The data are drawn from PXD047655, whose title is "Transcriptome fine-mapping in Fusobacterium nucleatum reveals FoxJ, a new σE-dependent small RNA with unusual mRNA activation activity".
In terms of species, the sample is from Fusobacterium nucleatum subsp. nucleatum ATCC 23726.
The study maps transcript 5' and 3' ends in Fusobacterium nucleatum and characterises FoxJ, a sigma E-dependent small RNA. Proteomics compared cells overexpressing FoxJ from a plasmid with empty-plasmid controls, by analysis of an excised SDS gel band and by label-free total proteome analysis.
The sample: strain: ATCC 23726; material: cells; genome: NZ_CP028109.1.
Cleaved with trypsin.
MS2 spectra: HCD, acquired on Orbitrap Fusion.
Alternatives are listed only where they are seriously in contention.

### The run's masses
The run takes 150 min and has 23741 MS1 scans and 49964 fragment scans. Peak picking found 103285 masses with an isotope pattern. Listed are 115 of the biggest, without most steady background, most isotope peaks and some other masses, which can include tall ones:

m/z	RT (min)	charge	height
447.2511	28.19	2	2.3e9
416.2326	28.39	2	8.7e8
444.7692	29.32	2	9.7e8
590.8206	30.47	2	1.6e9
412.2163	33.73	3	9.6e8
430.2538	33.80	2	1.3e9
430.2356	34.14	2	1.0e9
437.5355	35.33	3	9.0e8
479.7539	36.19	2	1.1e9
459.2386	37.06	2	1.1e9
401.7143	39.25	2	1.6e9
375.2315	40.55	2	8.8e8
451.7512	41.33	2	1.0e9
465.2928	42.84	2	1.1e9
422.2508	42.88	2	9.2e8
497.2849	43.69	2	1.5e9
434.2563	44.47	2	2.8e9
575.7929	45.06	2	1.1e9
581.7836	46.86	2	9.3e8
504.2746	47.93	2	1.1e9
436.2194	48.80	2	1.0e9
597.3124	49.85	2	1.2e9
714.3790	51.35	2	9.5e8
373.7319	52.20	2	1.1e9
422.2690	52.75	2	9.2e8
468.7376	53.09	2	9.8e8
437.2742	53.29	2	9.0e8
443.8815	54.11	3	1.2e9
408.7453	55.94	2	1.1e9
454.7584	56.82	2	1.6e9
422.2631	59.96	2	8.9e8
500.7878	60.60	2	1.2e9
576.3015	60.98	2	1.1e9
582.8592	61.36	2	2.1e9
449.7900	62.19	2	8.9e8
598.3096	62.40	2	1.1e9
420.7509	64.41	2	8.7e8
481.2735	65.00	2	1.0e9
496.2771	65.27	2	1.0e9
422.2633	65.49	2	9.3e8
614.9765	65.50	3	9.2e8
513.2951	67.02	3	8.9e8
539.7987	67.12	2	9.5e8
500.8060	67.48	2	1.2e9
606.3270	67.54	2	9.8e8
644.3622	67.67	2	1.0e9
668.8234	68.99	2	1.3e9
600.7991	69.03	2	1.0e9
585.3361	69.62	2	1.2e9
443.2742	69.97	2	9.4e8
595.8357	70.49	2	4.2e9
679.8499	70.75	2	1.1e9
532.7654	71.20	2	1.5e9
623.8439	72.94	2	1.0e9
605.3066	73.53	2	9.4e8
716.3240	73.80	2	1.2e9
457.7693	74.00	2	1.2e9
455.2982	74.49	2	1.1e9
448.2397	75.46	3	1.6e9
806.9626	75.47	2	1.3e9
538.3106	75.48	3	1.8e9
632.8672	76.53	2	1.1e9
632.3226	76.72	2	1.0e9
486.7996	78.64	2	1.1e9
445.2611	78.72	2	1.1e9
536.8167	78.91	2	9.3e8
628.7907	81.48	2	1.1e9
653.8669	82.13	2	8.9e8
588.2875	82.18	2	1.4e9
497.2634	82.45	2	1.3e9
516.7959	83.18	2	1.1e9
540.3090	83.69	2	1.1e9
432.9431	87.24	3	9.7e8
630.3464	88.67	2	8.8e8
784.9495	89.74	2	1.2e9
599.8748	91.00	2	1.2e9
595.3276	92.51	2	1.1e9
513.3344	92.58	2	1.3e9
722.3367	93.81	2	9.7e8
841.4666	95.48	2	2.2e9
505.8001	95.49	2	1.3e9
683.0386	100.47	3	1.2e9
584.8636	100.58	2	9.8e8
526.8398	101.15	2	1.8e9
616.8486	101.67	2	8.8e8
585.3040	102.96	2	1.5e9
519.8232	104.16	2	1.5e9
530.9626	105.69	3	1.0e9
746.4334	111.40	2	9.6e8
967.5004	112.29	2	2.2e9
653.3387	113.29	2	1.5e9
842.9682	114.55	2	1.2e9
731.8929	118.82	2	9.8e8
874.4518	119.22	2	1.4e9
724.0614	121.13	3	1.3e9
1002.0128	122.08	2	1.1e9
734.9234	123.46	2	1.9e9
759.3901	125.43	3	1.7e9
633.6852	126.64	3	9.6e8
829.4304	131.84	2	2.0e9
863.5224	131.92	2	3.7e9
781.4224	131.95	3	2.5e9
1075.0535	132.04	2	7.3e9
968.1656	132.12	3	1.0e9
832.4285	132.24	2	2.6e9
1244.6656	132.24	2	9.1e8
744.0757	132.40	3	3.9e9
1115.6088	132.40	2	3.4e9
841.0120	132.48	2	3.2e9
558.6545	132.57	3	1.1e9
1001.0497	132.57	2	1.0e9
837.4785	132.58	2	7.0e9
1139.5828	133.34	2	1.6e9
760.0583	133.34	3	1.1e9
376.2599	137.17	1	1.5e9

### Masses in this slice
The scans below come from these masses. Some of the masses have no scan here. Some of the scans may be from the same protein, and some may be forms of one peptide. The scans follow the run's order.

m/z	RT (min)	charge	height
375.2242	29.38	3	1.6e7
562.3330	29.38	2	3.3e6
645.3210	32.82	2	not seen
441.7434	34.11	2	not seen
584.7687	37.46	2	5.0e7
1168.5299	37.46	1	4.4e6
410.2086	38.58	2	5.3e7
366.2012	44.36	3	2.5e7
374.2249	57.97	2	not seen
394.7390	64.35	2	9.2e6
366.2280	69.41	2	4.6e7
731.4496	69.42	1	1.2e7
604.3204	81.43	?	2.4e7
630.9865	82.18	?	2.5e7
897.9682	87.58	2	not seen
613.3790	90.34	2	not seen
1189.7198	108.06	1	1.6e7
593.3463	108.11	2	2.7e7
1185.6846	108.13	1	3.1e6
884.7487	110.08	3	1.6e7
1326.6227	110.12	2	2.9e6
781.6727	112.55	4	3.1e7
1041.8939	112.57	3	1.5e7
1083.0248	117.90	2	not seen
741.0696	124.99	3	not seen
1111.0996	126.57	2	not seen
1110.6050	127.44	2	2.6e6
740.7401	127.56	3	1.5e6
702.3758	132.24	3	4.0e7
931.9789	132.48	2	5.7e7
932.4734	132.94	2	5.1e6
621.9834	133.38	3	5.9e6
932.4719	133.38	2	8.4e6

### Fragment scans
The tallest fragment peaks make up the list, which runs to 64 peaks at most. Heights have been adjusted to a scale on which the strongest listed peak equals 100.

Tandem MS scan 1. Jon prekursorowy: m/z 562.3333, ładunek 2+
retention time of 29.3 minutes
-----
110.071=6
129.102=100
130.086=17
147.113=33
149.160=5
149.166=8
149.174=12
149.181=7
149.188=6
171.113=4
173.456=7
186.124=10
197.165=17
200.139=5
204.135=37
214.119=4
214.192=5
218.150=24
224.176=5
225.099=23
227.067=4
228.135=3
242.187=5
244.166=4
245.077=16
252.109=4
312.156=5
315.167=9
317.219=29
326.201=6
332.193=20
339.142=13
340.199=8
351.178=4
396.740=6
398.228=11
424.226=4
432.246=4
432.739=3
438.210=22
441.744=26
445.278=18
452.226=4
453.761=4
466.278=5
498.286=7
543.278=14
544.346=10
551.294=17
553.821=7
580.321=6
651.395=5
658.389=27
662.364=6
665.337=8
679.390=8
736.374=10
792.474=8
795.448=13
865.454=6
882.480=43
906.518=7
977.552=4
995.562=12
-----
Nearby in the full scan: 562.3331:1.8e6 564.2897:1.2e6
Ranking: {"KISHNVLNAK": "99%"}
From: a variant or close relative of Protein translocase subunit SecA (secA, Q8RI93)
Peak labels:
147.113 y1
218.150 y2
332.193 y3
445.278 y4
544.346 y5
658.389 y6
795.448 y7
398.228 y7++
882.480 y8
441.744 y8++
995.562 y9
498.286 y9++
242.187 b2
466.278 b4
580.321 b5
679.390 b6
340.199 b6++
792.474 b7
396.740 b7++
906.518 b8
453.761 b8++
977.552 b9
129.102 y1-H2O
130.086 y1-NH3
200.139 y2-H2O
315.167 y3-NH3
865.454 y8-NH3
432.739 y8-H2O++
224.176 b2-H2O
662.364 b6-NH3
214.192 a2
651.395 a6
553.821 p-NH3++
186.124 internal-NV-CO
214.119 internal-NV
225.099 internal-SH
228.135 internal-LN
252.109 internal-HN
339.142 internal-SHN
351.178 internal-HNV
438.210 internal-SHNV
452.226 internal-ISHN
110.071 imm(H)

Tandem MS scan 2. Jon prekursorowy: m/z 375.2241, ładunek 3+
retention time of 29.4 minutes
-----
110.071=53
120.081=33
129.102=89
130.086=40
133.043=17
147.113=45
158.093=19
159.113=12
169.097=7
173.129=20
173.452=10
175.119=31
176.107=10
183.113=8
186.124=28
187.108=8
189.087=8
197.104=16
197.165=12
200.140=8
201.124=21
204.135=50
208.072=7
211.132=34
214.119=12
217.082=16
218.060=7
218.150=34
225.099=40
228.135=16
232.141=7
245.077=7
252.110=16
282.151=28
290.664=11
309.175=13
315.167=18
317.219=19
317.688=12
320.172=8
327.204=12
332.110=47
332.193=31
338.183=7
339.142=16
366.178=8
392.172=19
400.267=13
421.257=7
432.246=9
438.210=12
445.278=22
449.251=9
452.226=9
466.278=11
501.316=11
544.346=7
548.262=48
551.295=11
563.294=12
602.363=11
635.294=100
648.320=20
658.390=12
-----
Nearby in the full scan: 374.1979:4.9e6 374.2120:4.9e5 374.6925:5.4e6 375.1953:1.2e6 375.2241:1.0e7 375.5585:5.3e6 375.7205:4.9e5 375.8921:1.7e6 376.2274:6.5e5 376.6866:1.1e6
The same neutral mass as scan 1, in a different charge state and at about the same time. Recurring here: that scan's b4, y1, y2, y3, y4, y5 and y6.
Ranking: {"KISHNVLNAK": "99%"}
From: a variant or close relative of Protein translocase subunit SecA (secA, Q8RI93)
Peak labels:
147.113 y1
218.150 y2
332.193 y3
445.278 y4
544.346 y5
658.390 y6
466.278 b4
290.664 b5++
129.102 y1-H2O
130.086 y1-NH3
200.140 y2-H2O
201.124 y2-NH3
315.167 y3-NH3
449.251 b4-NH3
563.294 b5-NH3
282.151 b5-NH3++
320.172 internal-ISH-H2O
327.204 internal-NVL
338.183 internal-ISH
339.142 internal-SHN
438.210 internal-SHNV
452.226 internal-ISHN
110.071 imm(H)

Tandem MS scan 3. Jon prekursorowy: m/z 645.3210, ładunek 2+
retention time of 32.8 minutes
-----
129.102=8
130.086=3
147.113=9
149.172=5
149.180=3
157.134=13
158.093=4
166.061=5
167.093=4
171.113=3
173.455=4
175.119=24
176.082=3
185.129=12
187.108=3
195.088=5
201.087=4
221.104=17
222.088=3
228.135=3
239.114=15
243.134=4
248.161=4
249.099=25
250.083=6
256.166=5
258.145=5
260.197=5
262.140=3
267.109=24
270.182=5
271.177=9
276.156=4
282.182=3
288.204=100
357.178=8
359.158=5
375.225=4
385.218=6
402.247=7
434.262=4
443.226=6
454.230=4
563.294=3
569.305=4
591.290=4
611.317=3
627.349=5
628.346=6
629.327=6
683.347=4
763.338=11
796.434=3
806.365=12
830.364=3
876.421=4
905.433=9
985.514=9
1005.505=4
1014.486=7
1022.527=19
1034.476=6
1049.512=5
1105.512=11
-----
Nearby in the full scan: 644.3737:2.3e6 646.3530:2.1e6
Ranking: {"ALAEVGSRDDEK": "99%"}
From: a variant or close relative of Protein translocase subunit SecA (secA, Q8RI93)
Peak labels:
147.113 y1
276.156 y2
806.365 y7
905.433 y8
1034.476 y9
1105.512 y10
185.129 b2
256.166 b3
1014.486 b10
129.102 y1-H2O
130.086 y1-NH3
258.145 y2-H2O
157.134 a2

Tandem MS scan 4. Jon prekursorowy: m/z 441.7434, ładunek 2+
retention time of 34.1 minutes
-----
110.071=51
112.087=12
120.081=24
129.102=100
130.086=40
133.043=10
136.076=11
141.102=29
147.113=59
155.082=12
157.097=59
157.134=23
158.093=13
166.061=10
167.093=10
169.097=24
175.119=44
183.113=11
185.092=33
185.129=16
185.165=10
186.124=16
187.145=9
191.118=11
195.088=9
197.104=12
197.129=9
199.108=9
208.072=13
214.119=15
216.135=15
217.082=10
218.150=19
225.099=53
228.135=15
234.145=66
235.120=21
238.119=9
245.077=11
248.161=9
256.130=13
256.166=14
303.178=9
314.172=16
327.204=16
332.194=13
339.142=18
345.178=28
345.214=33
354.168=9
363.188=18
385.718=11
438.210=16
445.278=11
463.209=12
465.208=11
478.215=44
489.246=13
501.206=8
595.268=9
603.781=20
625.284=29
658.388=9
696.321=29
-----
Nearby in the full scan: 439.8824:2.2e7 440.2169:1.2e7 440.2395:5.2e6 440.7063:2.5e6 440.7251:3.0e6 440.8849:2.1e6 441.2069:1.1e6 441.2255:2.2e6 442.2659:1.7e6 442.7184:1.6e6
Against scan 2, this peptide measures about 241.18 Da lighter. Recurring here: scan 2's y1, y2, y3, y4 and y6. Moved by the same mass: that scan's b4 to 225.099 (b2 here).
Ranking: {"SHNVLNAK": "99%"}
From: a variant or close relative of Protein translocase subunit SecA (secA, Q8RI93)
Peak labels:
147.113 y1
218.150 y2
332.194 y3
445.278 y4
658.388 y6
225.099 b2
339.142 b3
438.210 b4
129.102 y1-H2O
130.086 y1-NH3
197.104 a2
327.204 internal-NVL
110.071 imm(H)

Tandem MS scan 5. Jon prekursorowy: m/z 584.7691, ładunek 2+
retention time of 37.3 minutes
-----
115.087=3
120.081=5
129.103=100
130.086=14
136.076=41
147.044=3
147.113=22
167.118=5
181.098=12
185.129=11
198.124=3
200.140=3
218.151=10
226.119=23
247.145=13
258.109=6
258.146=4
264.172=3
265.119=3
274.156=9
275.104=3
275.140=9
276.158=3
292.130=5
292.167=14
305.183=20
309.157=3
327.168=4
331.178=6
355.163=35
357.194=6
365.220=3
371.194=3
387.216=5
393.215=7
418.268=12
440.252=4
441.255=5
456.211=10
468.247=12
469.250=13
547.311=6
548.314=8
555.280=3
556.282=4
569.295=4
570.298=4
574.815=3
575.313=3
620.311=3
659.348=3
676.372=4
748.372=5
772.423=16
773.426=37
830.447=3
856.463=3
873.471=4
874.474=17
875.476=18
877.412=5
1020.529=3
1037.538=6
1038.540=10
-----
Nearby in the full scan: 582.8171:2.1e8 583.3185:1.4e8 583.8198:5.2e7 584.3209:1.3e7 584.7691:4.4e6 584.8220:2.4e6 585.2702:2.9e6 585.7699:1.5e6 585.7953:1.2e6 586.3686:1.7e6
Ranking: {"YQEQC[+57.0215]AIEK": "99%"}
From: a variant or close relative of Protein translocase subunit SecA (secA, Q8RI93)
Peak labels:
147.113 y1
276.158 y2
620.311 y5
748.372 y6
877.412 y7
292.130 b2
129.103 y1-H2O
130.086 y1-NH3
258.146 y2-H2O
275.104 b2-NH3
136.076 imm(Y)

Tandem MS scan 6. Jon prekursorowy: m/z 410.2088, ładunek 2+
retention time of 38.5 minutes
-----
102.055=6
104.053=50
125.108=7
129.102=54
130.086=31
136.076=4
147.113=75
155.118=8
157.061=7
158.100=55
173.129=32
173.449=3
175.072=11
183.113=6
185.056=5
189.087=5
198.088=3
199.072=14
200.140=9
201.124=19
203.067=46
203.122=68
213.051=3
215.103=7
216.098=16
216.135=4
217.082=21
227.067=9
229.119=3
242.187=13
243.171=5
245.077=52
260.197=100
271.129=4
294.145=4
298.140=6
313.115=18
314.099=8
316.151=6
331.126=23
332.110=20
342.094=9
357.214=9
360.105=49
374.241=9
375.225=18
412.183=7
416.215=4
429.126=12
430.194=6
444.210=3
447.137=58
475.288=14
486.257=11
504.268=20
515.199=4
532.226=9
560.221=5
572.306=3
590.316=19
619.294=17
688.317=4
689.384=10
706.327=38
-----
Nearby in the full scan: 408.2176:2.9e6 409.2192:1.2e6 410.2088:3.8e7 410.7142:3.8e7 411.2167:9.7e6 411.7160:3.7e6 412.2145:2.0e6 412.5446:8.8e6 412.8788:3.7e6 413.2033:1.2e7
Ranking: {"LSDEDLK": "95%", "ISDEDIK": "5%"}
I/L variants: identical fragment masses.
From: Protein translocase subunit SecA (secA, Q8RI93)
Peak labels (first sequence):
147.113 y1
260.197 y2
375.225 y3
504.268 y4
619.294 y5
706.327 y6
201.124 b2
316.151 b3
560.221 b5
129.102 y1-H2O
130.086 y1-NH3
242.187 y2-H2O
243.171 y2-NH3
357.214 y3-H2O
486.257 y4-H2O
688.317 y6-H2O
183.113 b2-H2O
298.140 b3-H2O
173.129 a2
532.226 a5
314.099 internal-SDE-H2O
332.110 internal-SDE
342.094 internal-DED-H2O
360.105 internal-DED
447.137 internal-SDED
102.055 imm(E)
Likely also present: MVDTNIK [z=2] - y3 374.241, y4 475.288, y5 590.316, y6 689.384

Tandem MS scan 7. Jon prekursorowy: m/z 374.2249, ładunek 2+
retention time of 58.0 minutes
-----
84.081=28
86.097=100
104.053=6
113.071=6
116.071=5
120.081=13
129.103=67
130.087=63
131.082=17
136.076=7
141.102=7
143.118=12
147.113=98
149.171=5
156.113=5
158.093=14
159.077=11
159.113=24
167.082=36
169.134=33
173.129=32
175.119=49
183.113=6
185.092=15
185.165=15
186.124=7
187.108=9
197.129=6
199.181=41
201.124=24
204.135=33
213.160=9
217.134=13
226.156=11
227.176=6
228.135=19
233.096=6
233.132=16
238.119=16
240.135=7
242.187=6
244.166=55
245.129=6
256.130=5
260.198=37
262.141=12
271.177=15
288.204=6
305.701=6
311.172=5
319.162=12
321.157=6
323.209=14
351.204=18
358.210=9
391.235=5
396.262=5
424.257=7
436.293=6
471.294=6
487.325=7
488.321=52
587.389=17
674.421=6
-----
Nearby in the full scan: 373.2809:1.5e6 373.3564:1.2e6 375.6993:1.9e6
Ranking: {"M[+15.9949]IGGLLK": "90%"}
From: a variant or close relative of Protein translocase subunit SecA (secA, Q8RI93)
Peak labels:
147.113 y1
260.198 y2
487.325 y5
244.166 y5++
129.103 y1-H2O
130.087 y1-NH3
242.187 y2-H2O
197.129 b2-CH4SO
311.172 b4-CH4SO
424.257 b5-CH4SO
233.132 a2
228.135 internal-IGG
84.081 imm(K-NH3)
86.097 imm(L/I)
104.053 imm(M)

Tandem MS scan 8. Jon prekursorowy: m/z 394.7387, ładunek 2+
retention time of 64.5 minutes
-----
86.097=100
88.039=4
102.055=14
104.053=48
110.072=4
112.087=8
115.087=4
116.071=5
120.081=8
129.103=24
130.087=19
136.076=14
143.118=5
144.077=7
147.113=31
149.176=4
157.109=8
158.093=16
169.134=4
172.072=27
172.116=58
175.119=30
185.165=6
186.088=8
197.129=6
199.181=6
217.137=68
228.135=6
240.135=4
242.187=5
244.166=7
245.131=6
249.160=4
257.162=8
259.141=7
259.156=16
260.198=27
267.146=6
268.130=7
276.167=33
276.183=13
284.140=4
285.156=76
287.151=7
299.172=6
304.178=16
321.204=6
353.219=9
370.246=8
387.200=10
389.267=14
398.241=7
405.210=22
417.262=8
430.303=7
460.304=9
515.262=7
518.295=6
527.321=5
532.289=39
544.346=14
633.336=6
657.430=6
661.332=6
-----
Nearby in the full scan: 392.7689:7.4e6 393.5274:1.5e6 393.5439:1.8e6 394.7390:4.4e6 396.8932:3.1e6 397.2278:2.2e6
Ranking: {"MINGLLK": "70%", "MINGLIK": "25%"}
I/L variants: identical fragment masses.
From: a variant or close relative of Protein translocase subunit SecA (secA, Q8RI93)
Peak labels (first sequence):
147.113 y1
260.198 y2
430.303 y4
544.346 y5
657.430 y6
245.131 b2
129.103 y1-H2O
130.087 y1-NH3
242.187 y2-H2O
527.321 y5-NH3
217.137 a2
285.156 internal-ING
398.241 internal-INGL
86.097 imm(L/I)
104.053 imm(M)
Likely also present: RFIDELETR [z=3] - y1 175.119, y2 276.167, b2 304.178, y3 405.210, b3 417.262, y4 518.295, b4 532.289, b5 661.332

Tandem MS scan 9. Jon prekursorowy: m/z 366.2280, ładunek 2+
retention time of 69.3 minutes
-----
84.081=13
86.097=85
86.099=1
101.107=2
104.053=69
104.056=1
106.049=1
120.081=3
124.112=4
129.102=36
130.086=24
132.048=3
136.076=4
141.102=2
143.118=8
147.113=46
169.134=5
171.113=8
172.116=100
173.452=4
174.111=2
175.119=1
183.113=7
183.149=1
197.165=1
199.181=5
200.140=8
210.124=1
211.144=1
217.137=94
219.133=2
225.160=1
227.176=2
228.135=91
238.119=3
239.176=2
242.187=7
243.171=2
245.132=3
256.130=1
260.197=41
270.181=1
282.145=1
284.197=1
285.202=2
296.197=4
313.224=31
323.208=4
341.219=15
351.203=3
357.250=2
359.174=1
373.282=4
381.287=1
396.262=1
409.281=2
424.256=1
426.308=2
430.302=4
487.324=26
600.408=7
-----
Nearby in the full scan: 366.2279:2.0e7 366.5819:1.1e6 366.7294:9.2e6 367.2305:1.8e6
Relative to scan 7, this peptide measures about 15.99 Da lighter. Recurring here: scan 7's y1, y2 and y5.
Ranking: {"MIGGLLK": "99%"}
From: a variant or close relative of Protein translocase subunit SecA (secA, Q8RI93)
Peak labels:
147.113 y1
260.197 y2
373.282 y3
430.302 y4
487.324 y5
600.408 y6
245.132 b2
359.174 b4
129.102 y1-H2O
130.086 y1-NH3
242.187 y2-H2O
243.171 y2-NH3
217.137 a2
143.118 internal-IG-CO
171.113 internal-IG
199.181 internal-LL-CO
227.176 internal-LL
228.135 internal-IGG
284.197 internal-GLL
341.219 internal-IGGL
84.081 imm(K-NH3)
86.097 imm(L/I)
101.107 imm(K)
104.053 imm(M)

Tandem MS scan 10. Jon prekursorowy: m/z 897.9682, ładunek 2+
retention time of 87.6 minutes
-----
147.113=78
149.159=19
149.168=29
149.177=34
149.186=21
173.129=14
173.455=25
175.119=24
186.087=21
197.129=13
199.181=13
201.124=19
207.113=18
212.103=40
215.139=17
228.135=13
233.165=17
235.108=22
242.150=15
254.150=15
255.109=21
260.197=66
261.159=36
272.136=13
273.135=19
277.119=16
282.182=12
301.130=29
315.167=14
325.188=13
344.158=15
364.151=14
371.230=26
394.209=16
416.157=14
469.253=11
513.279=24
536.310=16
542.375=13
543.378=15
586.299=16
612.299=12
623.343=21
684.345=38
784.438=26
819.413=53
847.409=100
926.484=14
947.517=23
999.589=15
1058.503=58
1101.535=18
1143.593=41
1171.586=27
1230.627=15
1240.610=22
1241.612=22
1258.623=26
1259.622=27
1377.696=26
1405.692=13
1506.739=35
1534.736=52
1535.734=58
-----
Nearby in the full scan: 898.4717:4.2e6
Ranking: {"DRLQGNYPNLSFEIK selected as M+1": "90%"}
From: Porphobilinogen deaminase (hemC, D5RAQ3)
Peak labels:
147.113 y1
260.197 y2
536.310 y4
623.343 y5
947.517 y8
272.136 b2
513.279 b4
684.345 b6
847.409 b7
1058.503 b9
1171.586 b10
586.299 b10++
1258.623 b11
1405.692 b12
1534.736 b13
371.230 y3-H2O
255.109 b2-NH3
1240.610 b11-H2O
819.413 a7
1143.593 a10
1230.627 a11
1377.696 a12
1506.739 a13
173.129 internal-LS-CO
186.087 internal-QG
201.124 internal-LS
207.113 internal-SF-CO
212.103 internal-PN
228.135 internal-NL
235.108 internal-SF
242.150 internal-LQ
277.119 internal-FE
315.167 internal-NLS
325.188 internal-PNL
364.151 internal-SFE
1241.612 b11-H2O M+1
1259.622 b11 M+1
1535.734 b13 M+1

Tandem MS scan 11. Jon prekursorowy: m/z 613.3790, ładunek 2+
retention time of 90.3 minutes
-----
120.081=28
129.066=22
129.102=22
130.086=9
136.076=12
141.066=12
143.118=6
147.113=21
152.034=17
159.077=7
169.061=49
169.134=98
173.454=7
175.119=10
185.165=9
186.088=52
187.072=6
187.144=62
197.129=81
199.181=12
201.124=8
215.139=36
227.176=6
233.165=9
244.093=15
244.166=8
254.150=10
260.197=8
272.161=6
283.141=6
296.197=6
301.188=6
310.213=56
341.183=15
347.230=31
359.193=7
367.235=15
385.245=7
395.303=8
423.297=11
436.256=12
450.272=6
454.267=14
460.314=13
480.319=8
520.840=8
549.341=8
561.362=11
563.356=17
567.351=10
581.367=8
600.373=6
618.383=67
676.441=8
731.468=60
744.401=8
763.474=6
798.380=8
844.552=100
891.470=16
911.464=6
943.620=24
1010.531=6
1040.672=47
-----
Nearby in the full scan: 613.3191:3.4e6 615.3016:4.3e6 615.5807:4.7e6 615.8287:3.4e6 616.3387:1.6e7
Ranking: {"GQPVLIGTISIK": "99%"}
From: a variant or close relative of Protein translocase subunit SecA (secA, Q8RI93)
Peak labels:
147.113 y1
260.197 y2
347.230 y3
460.314 y4
561.362 y5
618.383 y6
731.468 y7
844.552 y8
943.620 y9
1040.672 y10
520.840 y10++
186.088 b2
283.141 b3
129.102 y1-H2O
130.086 y1-NH3
600.373 y6-H2O
169.061 b2-NH3
254.150 internal-IGT-H2O
272.161 internal-IGT
310.213 internal-PVL
359.193 internal-GTIS
385.245 internal-LIGT
423.297 internal-PVLI
480.319 internal-PVLIG
581.367 internal-PVLIGT

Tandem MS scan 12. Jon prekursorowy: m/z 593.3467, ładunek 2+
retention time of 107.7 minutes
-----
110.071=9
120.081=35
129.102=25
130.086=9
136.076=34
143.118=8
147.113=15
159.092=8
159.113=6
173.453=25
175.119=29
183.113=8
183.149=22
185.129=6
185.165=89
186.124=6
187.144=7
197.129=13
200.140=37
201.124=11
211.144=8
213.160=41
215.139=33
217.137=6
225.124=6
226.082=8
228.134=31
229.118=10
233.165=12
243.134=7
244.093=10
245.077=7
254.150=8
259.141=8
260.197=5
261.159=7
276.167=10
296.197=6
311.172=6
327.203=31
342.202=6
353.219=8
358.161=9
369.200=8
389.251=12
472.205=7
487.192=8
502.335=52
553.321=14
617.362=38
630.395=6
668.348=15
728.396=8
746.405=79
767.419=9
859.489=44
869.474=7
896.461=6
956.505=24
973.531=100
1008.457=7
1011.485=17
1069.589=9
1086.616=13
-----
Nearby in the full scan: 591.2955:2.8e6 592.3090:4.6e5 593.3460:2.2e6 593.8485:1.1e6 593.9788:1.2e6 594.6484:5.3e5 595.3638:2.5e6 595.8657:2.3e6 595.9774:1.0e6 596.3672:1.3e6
Ranking: {"VLNIEDLITR": "99%"}
From: a variant or close relative of Protein translocase subunit SecA (secA, Q8RI93)
Peak labels:
175.119 y1
276.167 y2
389.251 y3
502.335 y4
617.362 y5
746.405 y6
859.489 y7
973.531 y8
1086.616 y9
213.160 b2
327.203 b3
259.141 y2-NH3
728.396 y6-H2O
956.505 y8-NH3
1069.589 y9-NH3
185.165 a2
187.144 internal-IT-CO
197.129 internal-IT-H2O
200.140 internal-LN-CO
201.124 internal-DL-CO
215.139 internal-IT
228.134 internal-LN
229.118 internal-DL
245.077 internal-ED
342.202 internal-DLI
358.161 internal-IED
472.205 internal-NIED
Likely also present: EIGVIASVDEVDAIGHR [z=3] - b2 243.134, y3 369.200, y5 553.321, y6 668.348, y7 767.419, y8 896.461, y9 1011.485

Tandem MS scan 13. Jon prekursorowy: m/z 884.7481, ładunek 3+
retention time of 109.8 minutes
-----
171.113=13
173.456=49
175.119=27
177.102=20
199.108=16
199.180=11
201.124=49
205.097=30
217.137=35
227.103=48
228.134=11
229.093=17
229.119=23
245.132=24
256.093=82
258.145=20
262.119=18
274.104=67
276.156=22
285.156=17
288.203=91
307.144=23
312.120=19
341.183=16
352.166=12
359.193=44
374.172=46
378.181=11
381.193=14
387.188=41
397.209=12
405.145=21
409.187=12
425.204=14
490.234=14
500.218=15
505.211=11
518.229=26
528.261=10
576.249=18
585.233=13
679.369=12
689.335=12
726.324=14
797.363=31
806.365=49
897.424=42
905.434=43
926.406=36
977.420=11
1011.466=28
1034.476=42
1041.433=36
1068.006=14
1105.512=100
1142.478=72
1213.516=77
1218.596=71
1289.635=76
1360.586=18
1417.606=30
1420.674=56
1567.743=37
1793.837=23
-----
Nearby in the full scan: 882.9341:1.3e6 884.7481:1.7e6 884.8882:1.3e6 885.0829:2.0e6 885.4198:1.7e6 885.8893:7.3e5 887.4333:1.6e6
Compared with scan 3, this peptide measures about 1362.60 Da heavier. Shared peaks include scan 3's y2, y7, y8, y9 and y10.
Ranking: {"GTDIMLGGNPEFMALAEVGSRDDEK": "99%"}
From: a variant or close relative of Protein translocase subunit SecA (secA, Q8RI93)
Peak labels:
276.156 y2
806.365 y7
905.434 y8
1034.476 y9
1105.512 y10
1218.596 y11
1289.635 y12
1420.674 y13
1567.743 y14
1793.837 y16
897.424 y16++
1011.466 y19++
1068.006 y20++
274.104 b3
387.188 b4
518.229 b5
258.145 y2-H2O
256.093 b3-H2O
500.218 b5-H2O
1417.606 b14-NH3
359.193 a4
490.234 a5
171.113 internal-LG
199.108 internal-PE-CO
201.124 internal-DI-CO
217.137 internal-IM-CO
227.103 internal-PE
228.134 internal-LGG
229.093 internal-GGN
229.119 internal-DI
245.132 internal-IM
374.172 internal-PEF
505.211 internal-PEFM
576.249 internal-PEFMA
689.335 internal-PEFMAL

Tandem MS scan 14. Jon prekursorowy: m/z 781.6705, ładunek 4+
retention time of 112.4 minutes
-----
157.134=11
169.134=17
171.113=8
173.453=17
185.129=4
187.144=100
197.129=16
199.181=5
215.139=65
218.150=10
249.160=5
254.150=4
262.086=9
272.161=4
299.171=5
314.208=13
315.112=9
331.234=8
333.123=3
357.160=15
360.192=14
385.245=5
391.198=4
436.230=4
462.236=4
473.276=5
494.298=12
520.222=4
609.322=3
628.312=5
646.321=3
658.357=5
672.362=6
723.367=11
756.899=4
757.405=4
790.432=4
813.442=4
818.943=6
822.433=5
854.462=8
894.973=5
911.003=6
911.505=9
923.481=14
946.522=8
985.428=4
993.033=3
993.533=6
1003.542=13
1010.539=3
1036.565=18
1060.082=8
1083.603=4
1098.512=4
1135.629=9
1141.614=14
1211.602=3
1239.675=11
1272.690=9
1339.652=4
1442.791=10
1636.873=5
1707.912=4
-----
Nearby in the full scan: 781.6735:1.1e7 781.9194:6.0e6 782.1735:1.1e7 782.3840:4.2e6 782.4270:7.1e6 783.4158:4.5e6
Ranking: {"TLVATC[+57.0215]PVYLNALAGHGIHVITVNDYLAK": "99%"}
From: a variant or close relative of Protein translocase subunit SecA (secA, Q8RI93)
Peak labels:
218.150 y2
331.234 y3
494.298 y4
609.322 y5
723.367 y6
822.433 y7
923.481 y8
1036.565 y9
1135.629 y10
1272.690 y11
1442.791 y13
790.432 y14++
1636.873 y15
818.943 y15++
1707.912 y16
854.462 y16++
911.003 y17++
946.522 y18++
1003.542 y19++
1060.082 y20++
1141.614 y21++
1239.675 y23++
215.139 b2
314.208 b3
385.245 b4
646.321 b6
197.129 b2-H2O
628.312 b6-H2O
187.144 a2
157.134 internal-AL-CO
171.113 internal-VA
185.129 internal-AL
254.150 internal-VAT-H2O
262.086 internal-TC[+57.0215]
272.161 internal-VAT
299.171 internal-LNA
315.112 internal-ATC[+57.0215]-H2O
333.123 internal-ATC[+57.0215]
357.160 internal-C[+57.0215]PV
360.192 internal-PVY
391.198 internal-YLN
462.236 internal-YLNA
473.276 internal-PVYL
520.222 internal-C[+57.0215]PVY
658.357 internal-PVYLNA
911.505 y17++ M+1

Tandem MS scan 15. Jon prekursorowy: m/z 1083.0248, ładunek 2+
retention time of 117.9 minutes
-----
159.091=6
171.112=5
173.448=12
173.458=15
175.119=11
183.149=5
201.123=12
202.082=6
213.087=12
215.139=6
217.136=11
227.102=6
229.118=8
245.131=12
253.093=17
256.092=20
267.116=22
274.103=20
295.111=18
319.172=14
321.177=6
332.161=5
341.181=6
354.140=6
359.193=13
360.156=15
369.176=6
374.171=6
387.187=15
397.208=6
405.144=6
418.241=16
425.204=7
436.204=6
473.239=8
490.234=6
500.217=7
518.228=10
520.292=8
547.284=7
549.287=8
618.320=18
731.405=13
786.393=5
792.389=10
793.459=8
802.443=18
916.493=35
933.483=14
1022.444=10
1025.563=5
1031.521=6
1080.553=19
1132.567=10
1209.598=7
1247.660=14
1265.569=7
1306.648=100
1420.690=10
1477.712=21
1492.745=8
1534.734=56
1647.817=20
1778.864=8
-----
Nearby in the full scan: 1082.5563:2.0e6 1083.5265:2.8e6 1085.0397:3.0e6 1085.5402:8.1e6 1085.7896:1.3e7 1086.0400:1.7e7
Compared with scan 13, the neutral mass is about 487.19 Da lighter. The peaks in common include scan 13's b3, b4 and b5. Moved by the same mass: that scan's y7 to 319.172 (y3 here), y8 to 418.241 (y4 here), y9 to 547.284 (y5 here), y10 to 618.320 (y6 here), y11 to 731.405 (y7 here).
Ranking: {"GTDIMLGGNPEFMALAEVGSR": "99%"}
From: a variant or close relative of Protein translocase subunit SecA (secA, Q8RI93)
Peak labels:
175.119 y1
319.172 y3
418.241 y4
547.284 y5
618.320 y6
731.405 y7
802.443 y8
933.483 y9
1080.553 y10
1209.598 y11
1306.648 y12
1420.690 y13
1477.712 y14
1534.734 y15
1647.817 y16
1778.864 y17
274.103 b3
387.187 b4
518.228 b5
256.092 b3-H2O
369.176 b4-H2O
500.217 b5-H2O
359.193 a4
490.234 a5
171.112 internal-LG
201.123 internal-DI-CO
217.136 internal-IM-CO
227.102 internal-PE
229.118 internal-DI
245.131 internal-IM
360.156 internal-DIM
374.171 internal-PEF
Likely also present: SNPDFIILSGVNDGWLDSSK [z=2] - b2 202.082, y3 321.177, y4 436.204, y5 549.287, y7 792.389

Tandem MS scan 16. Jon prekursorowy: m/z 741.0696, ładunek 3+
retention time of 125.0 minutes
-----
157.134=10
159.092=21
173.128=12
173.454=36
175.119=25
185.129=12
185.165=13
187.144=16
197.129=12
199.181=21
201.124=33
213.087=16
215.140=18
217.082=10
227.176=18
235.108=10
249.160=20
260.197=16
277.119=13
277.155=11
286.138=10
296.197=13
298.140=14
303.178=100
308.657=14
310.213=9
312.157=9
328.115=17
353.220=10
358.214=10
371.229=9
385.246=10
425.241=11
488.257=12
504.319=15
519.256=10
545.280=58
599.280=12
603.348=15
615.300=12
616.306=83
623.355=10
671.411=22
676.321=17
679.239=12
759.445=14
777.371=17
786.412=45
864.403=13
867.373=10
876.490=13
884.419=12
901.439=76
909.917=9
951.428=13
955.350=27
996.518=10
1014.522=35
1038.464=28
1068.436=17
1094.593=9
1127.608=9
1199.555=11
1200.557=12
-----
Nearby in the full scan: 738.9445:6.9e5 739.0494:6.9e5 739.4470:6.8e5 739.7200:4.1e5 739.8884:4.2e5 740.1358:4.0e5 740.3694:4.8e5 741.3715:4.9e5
Ranking: {"LYGFLGLSSGVILN[+0.9840]GLPTDQR": "90%"}
From: Protein translocase subunit SecA (secA, Q8RI93)
Peak labels:
175.119 y1
303.178 y2
519.256 y4
616.306 y5
308.657 y5++
786.412 y7
901.439 y8
1014.522 y9
1127.608 y10
277.155 b2
1094.593 b11
599.280 y5-NH3
884.419 y8-NH3
996.518 y9-H2O
249.160 a2
286.138 internal-LN[+0.9840]G
371.229 internal-LGLS

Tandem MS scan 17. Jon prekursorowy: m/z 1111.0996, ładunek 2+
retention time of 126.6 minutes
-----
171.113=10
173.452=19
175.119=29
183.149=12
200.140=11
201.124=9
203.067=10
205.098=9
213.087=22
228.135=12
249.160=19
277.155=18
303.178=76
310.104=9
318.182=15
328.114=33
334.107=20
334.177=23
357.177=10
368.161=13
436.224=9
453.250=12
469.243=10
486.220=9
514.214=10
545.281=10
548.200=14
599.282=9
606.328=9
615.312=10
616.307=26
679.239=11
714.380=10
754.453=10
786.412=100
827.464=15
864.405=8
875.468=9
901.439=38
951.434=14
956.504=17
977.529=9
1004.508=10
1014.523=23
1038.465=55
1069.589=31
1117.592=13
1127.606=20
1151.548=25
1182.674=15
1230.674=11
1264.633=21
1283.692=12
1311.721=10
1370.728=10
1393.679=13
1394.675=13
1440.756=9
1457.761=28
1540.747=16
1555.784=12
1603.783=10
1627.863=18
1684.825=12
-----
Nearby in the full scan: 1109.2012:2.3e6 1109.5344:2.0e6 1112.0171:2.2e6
The same neutral mass as scan 16, in a different charge state, but 2 min later. Recurring here: that scan's b2, y1, y2, y5, y7, y8, y9 and y10.
Ranking: {"LYGFLGLSSGVILN[+0.9840]GLPTDQR": "99%"}
From: Protein translocase subunit SecA (secA, Q8RI93)
Peak labels:
175.119 y1
303.178 y2
616.307 y5
786.412 y7
901.439 y8
1014.523 y9
1127.606 y10
1283.692 y12
1370.728 y13
1457.761 y14
1627.863 y16
277.155 b2
334.177 b3
599.282 y5-NH3
249.160 a2
171.113 internal-LG
201.124 internal-LS
205.098 internal-GF
318.182 internal-GFL
368.161 internal-YGF

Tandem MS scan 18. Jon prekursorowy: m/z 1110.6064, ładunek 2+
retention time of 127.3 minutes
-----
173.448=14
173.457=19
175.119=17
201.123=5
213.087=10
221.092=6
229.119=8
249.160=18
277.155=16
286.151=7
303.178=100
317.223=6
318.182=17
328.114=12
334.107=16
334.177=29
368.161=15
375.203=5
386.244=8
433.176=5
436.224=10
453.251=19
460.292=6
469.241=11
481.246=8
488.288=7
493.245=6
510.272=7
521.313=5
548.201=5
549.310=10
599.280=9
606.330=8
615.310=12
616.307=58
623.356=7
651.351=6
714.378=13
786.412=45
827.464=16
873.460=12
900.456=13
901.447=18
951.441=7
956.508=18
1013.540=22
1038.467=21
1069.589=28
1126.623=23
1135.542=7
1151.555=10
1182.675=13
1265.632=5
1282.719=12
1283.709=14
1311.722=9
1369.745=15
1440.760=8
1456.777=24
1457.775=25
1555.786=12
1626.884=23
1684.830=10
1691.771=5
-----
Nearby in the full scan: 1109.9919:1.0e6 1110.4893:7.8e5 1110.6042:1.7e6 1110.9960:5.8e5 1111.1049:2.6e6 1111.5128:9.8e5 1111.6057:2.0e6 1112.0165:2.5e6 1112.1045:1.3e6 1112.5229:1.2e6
Against scan 17, the neutral mass is about 0.99 Da lighter. Recurring here: that scan's b2, b3, y1, y2, y5 and y7. Shifted by that mass: scan 17's y8 to 900.456, y9 to 1013.540, y10 to 1126.623, y12 to 1282.719, y13 to 1369.745.
Ranking: {"LYGFLGLSSGVILNGLPTDQR": "99%"}
From: Protein translocase subunit SecA (secA, Q8RI93)
Peak labels:
175.119 y1
303.178 y2
616.307 y5
786.412 y7
900.456 y8
1013.540 y9
1126.623 y10
1282.719 y12
1369.745 y13
1456.777 y14
1626.884 y16
277.155 b2
334.177 b3
481.246 b4
651.351 b6
286.151 y2-NH3
599.280 y5-NH3
249.160 a2
453.251 a4
623.356 a6
201.123 internal-LS
221.092 internal-YG
318.182 internal-GFL
368.161 internal-YGF
375.203 internal-GFLG
1457.775 y14 M+1

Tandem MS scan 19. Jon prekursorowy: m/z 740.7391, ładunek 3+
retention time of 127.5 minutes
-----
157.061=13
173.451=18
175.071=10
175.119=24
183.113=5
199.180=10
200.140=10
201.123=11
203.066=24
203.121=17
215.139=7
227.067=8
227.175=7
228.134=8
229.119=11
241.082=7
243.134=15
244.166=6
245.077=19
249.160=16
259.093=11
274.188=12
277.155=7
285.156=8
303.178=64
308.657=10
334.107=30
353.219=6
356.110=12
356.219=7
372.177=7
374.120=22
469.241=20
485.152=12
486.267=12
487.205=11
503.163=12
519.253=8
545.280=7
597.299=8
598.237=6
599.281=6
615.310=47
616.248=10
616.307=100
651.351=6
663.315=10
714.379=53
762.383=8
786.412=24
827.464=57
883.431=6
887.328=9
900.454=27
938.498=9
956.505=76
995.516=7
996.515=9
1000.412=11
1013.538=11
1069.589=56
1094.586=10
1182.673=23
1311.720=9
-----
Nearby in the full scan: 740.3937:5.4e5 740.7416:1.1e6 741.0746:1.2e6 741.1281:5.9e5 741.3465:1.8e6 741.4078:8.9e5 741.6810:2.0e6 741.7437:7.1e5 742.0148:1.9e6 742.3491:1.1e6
The same neutral mass as scan 18, at another charge and at about the same time. The peaks in common include scan 18's b2, b6, y1, y2, y5, y7, y8 and y9.
Ranking: {"LYGFLGLSSGVILNGLPTDQR": "99%"}
From: Protein translocase subunit SecA (secA, Q8RI93)
Peak labels:
175.119 y1
303.178 y2
519.253 y4
616.307 y5
308.657 y5++
786.412 y7
900.454 y8
1013.538 y9
277.155 b2
651.351 b6
938.498 b9
995.516 b10
1094.586 b11
599.281 y5-NH3
883.431 y8-NH3
996.515 y9-NH3
249.160 a2
285.156 internal-LNG

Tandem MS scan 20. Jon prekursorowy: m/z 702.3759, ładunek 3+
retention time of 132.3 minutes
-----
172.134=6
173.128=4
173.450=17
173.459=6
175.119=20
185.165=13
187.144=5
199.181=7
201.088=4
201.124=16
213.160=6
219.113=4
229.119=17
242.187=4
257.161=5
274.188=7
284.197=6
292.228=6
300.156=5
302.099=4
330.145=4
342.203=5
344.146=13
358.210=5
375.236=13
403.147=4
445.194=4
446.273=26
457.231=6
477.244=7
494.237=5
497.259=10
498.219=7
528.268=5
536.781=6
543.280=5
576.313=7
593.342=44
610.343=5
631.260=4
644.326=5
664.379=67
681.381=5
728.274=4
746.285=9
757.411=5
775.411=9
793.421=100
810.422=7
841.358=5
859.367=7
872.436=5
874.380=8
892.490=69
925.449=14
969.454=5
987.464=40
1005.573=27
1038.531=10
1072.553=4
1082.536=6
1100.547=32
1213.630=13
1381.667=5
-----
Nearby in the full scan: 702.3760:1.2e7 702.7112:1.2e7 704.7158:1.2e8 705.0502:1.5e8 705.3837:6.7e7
Ranking: {"LKN[+0.9840]GETLDDILVEAFATVR": "95%"}
From: Protein translocase subunit SecA (secA, Q8RI93)
Peak labels:
175.119 y1
274.188 y2
375.236 y3
446.273 y4
593.342 y5
664.379 y6
793.421 y7
892.490 y8
1005.573 y9
242.187 b2
543.280 b5
644.326 b6
757.411 b7
872.436 b8
987.464 b9
494.237 b9++
1100.547 b10
1213.630 b11
257.161 y2-NH3
358.210 y3-NH3
576.313 y5-NH3
775.411 y7-H2O
969.454 b9-H2O
1082.536 b10-H2O
1072.553 a10
173.128 internal-TV-CO
185.165 internal-LV-CO
201.088 internal-EA
201.124 internal-TV
213.160 internal-LV
219.113 internal-AF
229.119 internal-LD
300.156 internal-VEA
302.099 internal-N[+0.9840]GE
342.203 internal-DIL
344.146 internal-LDD
403.147 internal-N[+0.9840]GET
445.194 internal-TLDD
457.231 internal-LDDI

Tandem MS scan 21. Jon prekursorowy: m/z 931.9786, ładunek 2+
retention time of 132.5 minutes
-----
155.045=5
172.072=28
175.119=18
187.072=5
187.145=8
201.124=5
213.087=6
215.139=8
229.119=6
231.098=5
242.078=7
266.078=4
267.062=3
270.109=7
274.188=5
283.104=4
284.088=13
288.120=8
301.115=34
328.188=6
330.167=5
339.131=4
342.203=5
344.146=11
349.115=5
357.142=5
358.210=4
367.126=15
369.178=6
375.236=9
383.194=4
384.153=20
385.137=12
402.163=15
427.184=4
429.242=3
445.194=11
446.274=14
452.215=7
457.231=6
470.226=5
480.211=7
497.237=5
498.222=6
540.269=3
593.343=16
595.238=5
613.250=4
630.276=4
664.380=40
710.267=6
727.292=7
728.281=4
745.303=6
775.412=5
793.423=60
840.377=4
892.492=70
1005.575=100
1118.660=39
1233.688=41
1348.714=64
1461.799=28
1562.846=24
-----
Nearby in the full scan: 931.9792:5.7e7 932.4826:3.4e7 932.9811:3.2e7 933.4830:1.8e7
Relative to scan 20, the neutral mass is about 242.16 Da lighter. The peaks in common include scan 20's y2, y3, y4, y5, y6, y7, y8 and y9. Shifted by that mass: that scan's b5 to 301.115 (b3 here), b6 to 402.163 (b4 here), b8 to 630.276 (b6 here), b9 to 745.303 (b7 here).
Ranking: {"NGETLDDILVEAFATVR": "99%"}
From: Protein translocase subunit SecA (secA, Q8RI93)
Peak labels:
175.119 y1
274.188 y2
375.236 y3
446.274 y4
593.343 y5
664.380 y6
793.423 y7
892.492 y8
1005.575 y9
1118.660 y10
1233.688 y11
1348.714 y12
1461.799 y13
1562.846 y14
172.072 b2
301.115 b3
402.163 b4
630.276 b6
745.303 b7
358.210 y3-NH3
429.242 y4-NH3
775.412 y7-H2O
155.045 b2-NH3
283.104 b3-H2O
284.088 b3-NH3
384.153 b4-H2O
385.137 b4-NH3
497.237 b5-H2O
498.222 b5-NH3
613.250 b6-NH3
727.292 b7-H2O
728.281 b7-NH3
840.377 b8-H2O
187.072 internal-GE
187.145 internal-TL-CO
201.124 internal-TV
213.087 internal-ET-H2O
215.139 internal-TL
229.119 internal-LD
231.098 internal-ET
270.109 internal-GET-H2O
288.120 internal-GET
330.167 internal-TLD
342.203 internal-DIL
344.146 internal-LDD
445.194 internal-TLDD
457.231 internal-LDDI

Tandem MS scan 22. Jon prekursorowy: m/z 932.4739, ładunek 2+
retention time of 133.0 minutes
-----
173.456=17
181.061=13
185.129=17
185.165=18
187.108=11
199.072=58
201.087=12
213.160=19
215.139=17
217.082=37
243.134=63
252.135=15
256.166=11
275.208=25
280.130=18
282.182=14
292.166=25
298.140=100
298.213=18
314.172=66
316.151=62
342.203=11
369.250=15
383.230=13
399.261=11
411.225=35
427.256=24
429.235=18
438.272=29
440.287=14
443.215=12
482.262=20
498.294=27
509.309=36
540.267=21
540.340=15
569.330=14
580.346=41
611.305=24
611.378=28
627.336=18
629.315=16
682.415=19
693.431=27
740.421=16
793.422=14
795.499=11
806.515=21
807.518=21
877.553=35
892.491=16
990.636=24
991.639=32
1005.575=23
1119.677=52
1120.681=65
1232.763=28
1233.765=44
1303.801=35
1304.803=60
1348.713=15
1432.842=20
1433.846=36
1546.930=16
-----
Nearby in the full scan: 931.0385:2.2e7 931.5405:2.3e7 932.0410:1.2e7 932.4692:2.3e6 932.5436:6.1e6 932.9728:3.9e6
Compared with scan 21, this peptide measures about 0.99 Da heavier. Recurring here: scan 21's y7, y8, y9 and y12.
Ranking: {"N[+0.9840]GETLDDILVEAFATVR": "55%"}
From: Protein translocase subunit SecA (secA, Q8RI93), if the peptide is right
Peak labels:
793.422 y7
892.491 y8
1005.575 y9
1348.713 y12

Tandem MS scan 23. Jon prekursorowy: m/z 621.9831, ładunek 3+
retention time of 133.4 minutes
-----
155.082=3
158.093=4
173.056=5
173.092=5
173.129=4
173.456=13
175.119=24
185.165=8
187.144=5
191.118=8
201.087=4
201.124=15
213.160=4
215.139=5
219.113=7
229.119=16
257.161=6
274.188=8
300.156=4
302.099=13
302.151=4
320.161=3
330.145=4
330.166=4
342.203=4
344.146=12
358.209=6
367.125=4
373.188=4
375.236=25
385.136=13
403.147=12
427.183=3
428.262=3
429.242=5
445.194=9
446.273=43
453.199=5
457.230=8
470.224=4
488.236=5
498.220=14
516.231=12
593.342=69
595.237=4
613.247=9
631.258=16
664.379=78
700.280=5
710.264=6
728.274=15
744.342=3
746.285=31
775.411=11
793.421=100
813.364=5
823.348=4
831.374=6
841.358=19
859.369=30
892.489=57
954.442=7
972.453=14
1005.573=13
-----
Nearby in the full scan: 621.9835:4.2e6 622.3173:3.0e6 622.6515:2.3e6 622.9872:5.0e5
Against scan 21, this peptide measures about 0.98 Da heavier. The peaks in common include that scan's y2, y3, y4, y5, y6, y7, y8 and y9. Shifted by that mass: scan 21's b2 to 173.056, b3 to 302.099, b4 to 403.147, b6 to 631.258, b7 to 746.285.
Ranking: {"N[+0.9840]GETLDDILVEAFATVR": "99%"}
From: Protein translocase subunit SecA (secA, Q8RI93)
Peak labels:
175.119 y1
274.188 y2
375.236 y3
446.273 y4
593.342 y5
664.379 y6
793.421 y7
892.489 y8
1005.573 y9
173.056 b2
302.099 b3
403.147 b4
516.231 b5
631.258 b6
746.285 b7
859.369 b8
972.453 b9
158.093 y1-NH3
257.161 y2-NH3
358.209 y3-NH3
428.262 y4-H2O
429.242 y4-NH3
775.411 y7-H2O
385.136 b4-H2O
498.220 b5-H2O
613.247 b6-H2O
728.274 b7-H2O
841.358 b8-H2O
954.442 b9-H2O
488.236 a5
831.374 a8
155.082 internal-AT-H2O
173.092 internal-AT
173.129 internal-TV-CO
185.165 internal-LV-CO
187.144 internal-TL-CO
191.118 internal-AF-CO
201.087 internal-EA
201.124 internal-TV
213.160 internal-LV
215.139 internal-TL
219.113 internal-AF
229.119 internal-LD
300.156 internal-VEA
302.151 internal-FAT-H2O
320.161 internal-FAT
330.166 internal-TLD
342.203 internal-DIL
344.146 internal-LDD
445.194 internal-TLDD
457.230 internal-LDDI

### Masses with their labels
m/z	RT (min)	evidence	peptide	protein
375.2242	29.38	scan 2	KISHNVLNAK	a variant or close relative of secA
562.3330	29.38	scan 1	KISHNVLNAK	a variant or close relative of secA
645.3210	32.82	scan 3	ALAEVGSRDDEK	a variant or close relative of secA
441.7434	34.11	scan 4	SHNVLNAK	a variant or close relative of secA
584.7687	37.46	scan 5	YQEQC[+57.0215]AIEK	a variant or close relative of secA
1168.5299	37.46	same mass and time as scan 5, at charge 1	YQEQC[+57.0215]AIEK	a variant or close relative of secA
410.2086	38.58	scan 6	LSDEDLK	secA
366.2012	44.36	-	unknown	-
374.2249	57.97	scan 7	M[+15.9949]IGGLLK	a variant or close relative of secA
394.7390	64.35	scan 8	MINGLLK (I or L uncertain)	a variant or close relative of secA
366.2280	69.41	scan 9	MIGGLLK	a variant or close relative of secA
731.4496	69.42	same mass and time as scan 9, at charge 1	MIGGLLK	a variant or close relative of secA
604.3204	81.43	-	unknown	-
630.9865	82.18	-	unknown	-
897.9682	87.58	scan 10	DRLQGNYPNLSFEIK selected as M+1	hemC
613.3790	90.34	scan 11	GQPVLIGTISIK	a variant or close relative of secA
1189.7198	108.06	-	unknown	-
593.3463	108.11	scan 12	VLNIEDLITR	a variant or close relative of secA
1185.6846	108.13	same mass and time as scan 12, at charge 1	VLNIEDLITR	a variant or close relative of secA
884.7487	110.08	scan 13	GTDIMLGGNPEFMALAEVGSRDDEK	a variant or close relative of secA
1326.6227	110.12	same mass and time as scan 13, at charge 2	GTDIMLGGNPEFMALAEVGSRDDEK	a variant or close relative of secA
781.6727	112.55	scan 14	TLVATC[+57.0215]PVYLNALAGHGIHVITVNDYLAK	a variant or close relative of secA
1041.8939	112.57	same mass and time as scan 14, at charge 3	TLVATC[+57.0215]PVYLNALAGHGIHVITVNDYLAK	a variant or close relative of secA
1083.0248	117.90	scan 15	GTDIMLGGNPEFMALAEVGSR	a variant or close relative of secA
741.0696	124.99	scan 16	LYGFLGLSSGVILN[+0.9840]GLPTDQR	secA
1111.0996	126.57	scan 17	LYGFLGLSSGVILN[+0.9840]GLPTDQR	secA
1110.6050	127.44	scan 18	LYGFLGLSSGVILNGLPTDQR	secA
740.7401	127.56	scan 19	LYGFLGLSSGVILNGLPTDQR	secA
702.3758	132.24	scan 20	LKN[+0.9840]GETLDDILVEAFATVR	secA
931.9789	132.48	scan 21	NGETLDDILVEAFATVR	secA
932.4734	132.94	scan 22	N[+0.9840]GETLDDILVEAFATVR (uncertain)	secA, if the peptide is right
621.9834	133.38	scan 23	N[+0.9840]GETLDDILVEAFATVR	secA
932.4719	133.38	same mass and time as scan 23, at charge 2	N[+0.9840]GETLDDILVEAFATVR	secA

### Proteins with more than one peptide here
- Scans 1, 2, 3, 4, 5, 6, 7, 8, 9, 11, 12, 13, 14, 15, 16, 17, 18, 19, 20, 21 and 23: 15 peptides of Protein translocase subunit SecA (secA, Q8RI93) or of its close relatives. Scan 22 may belong here too.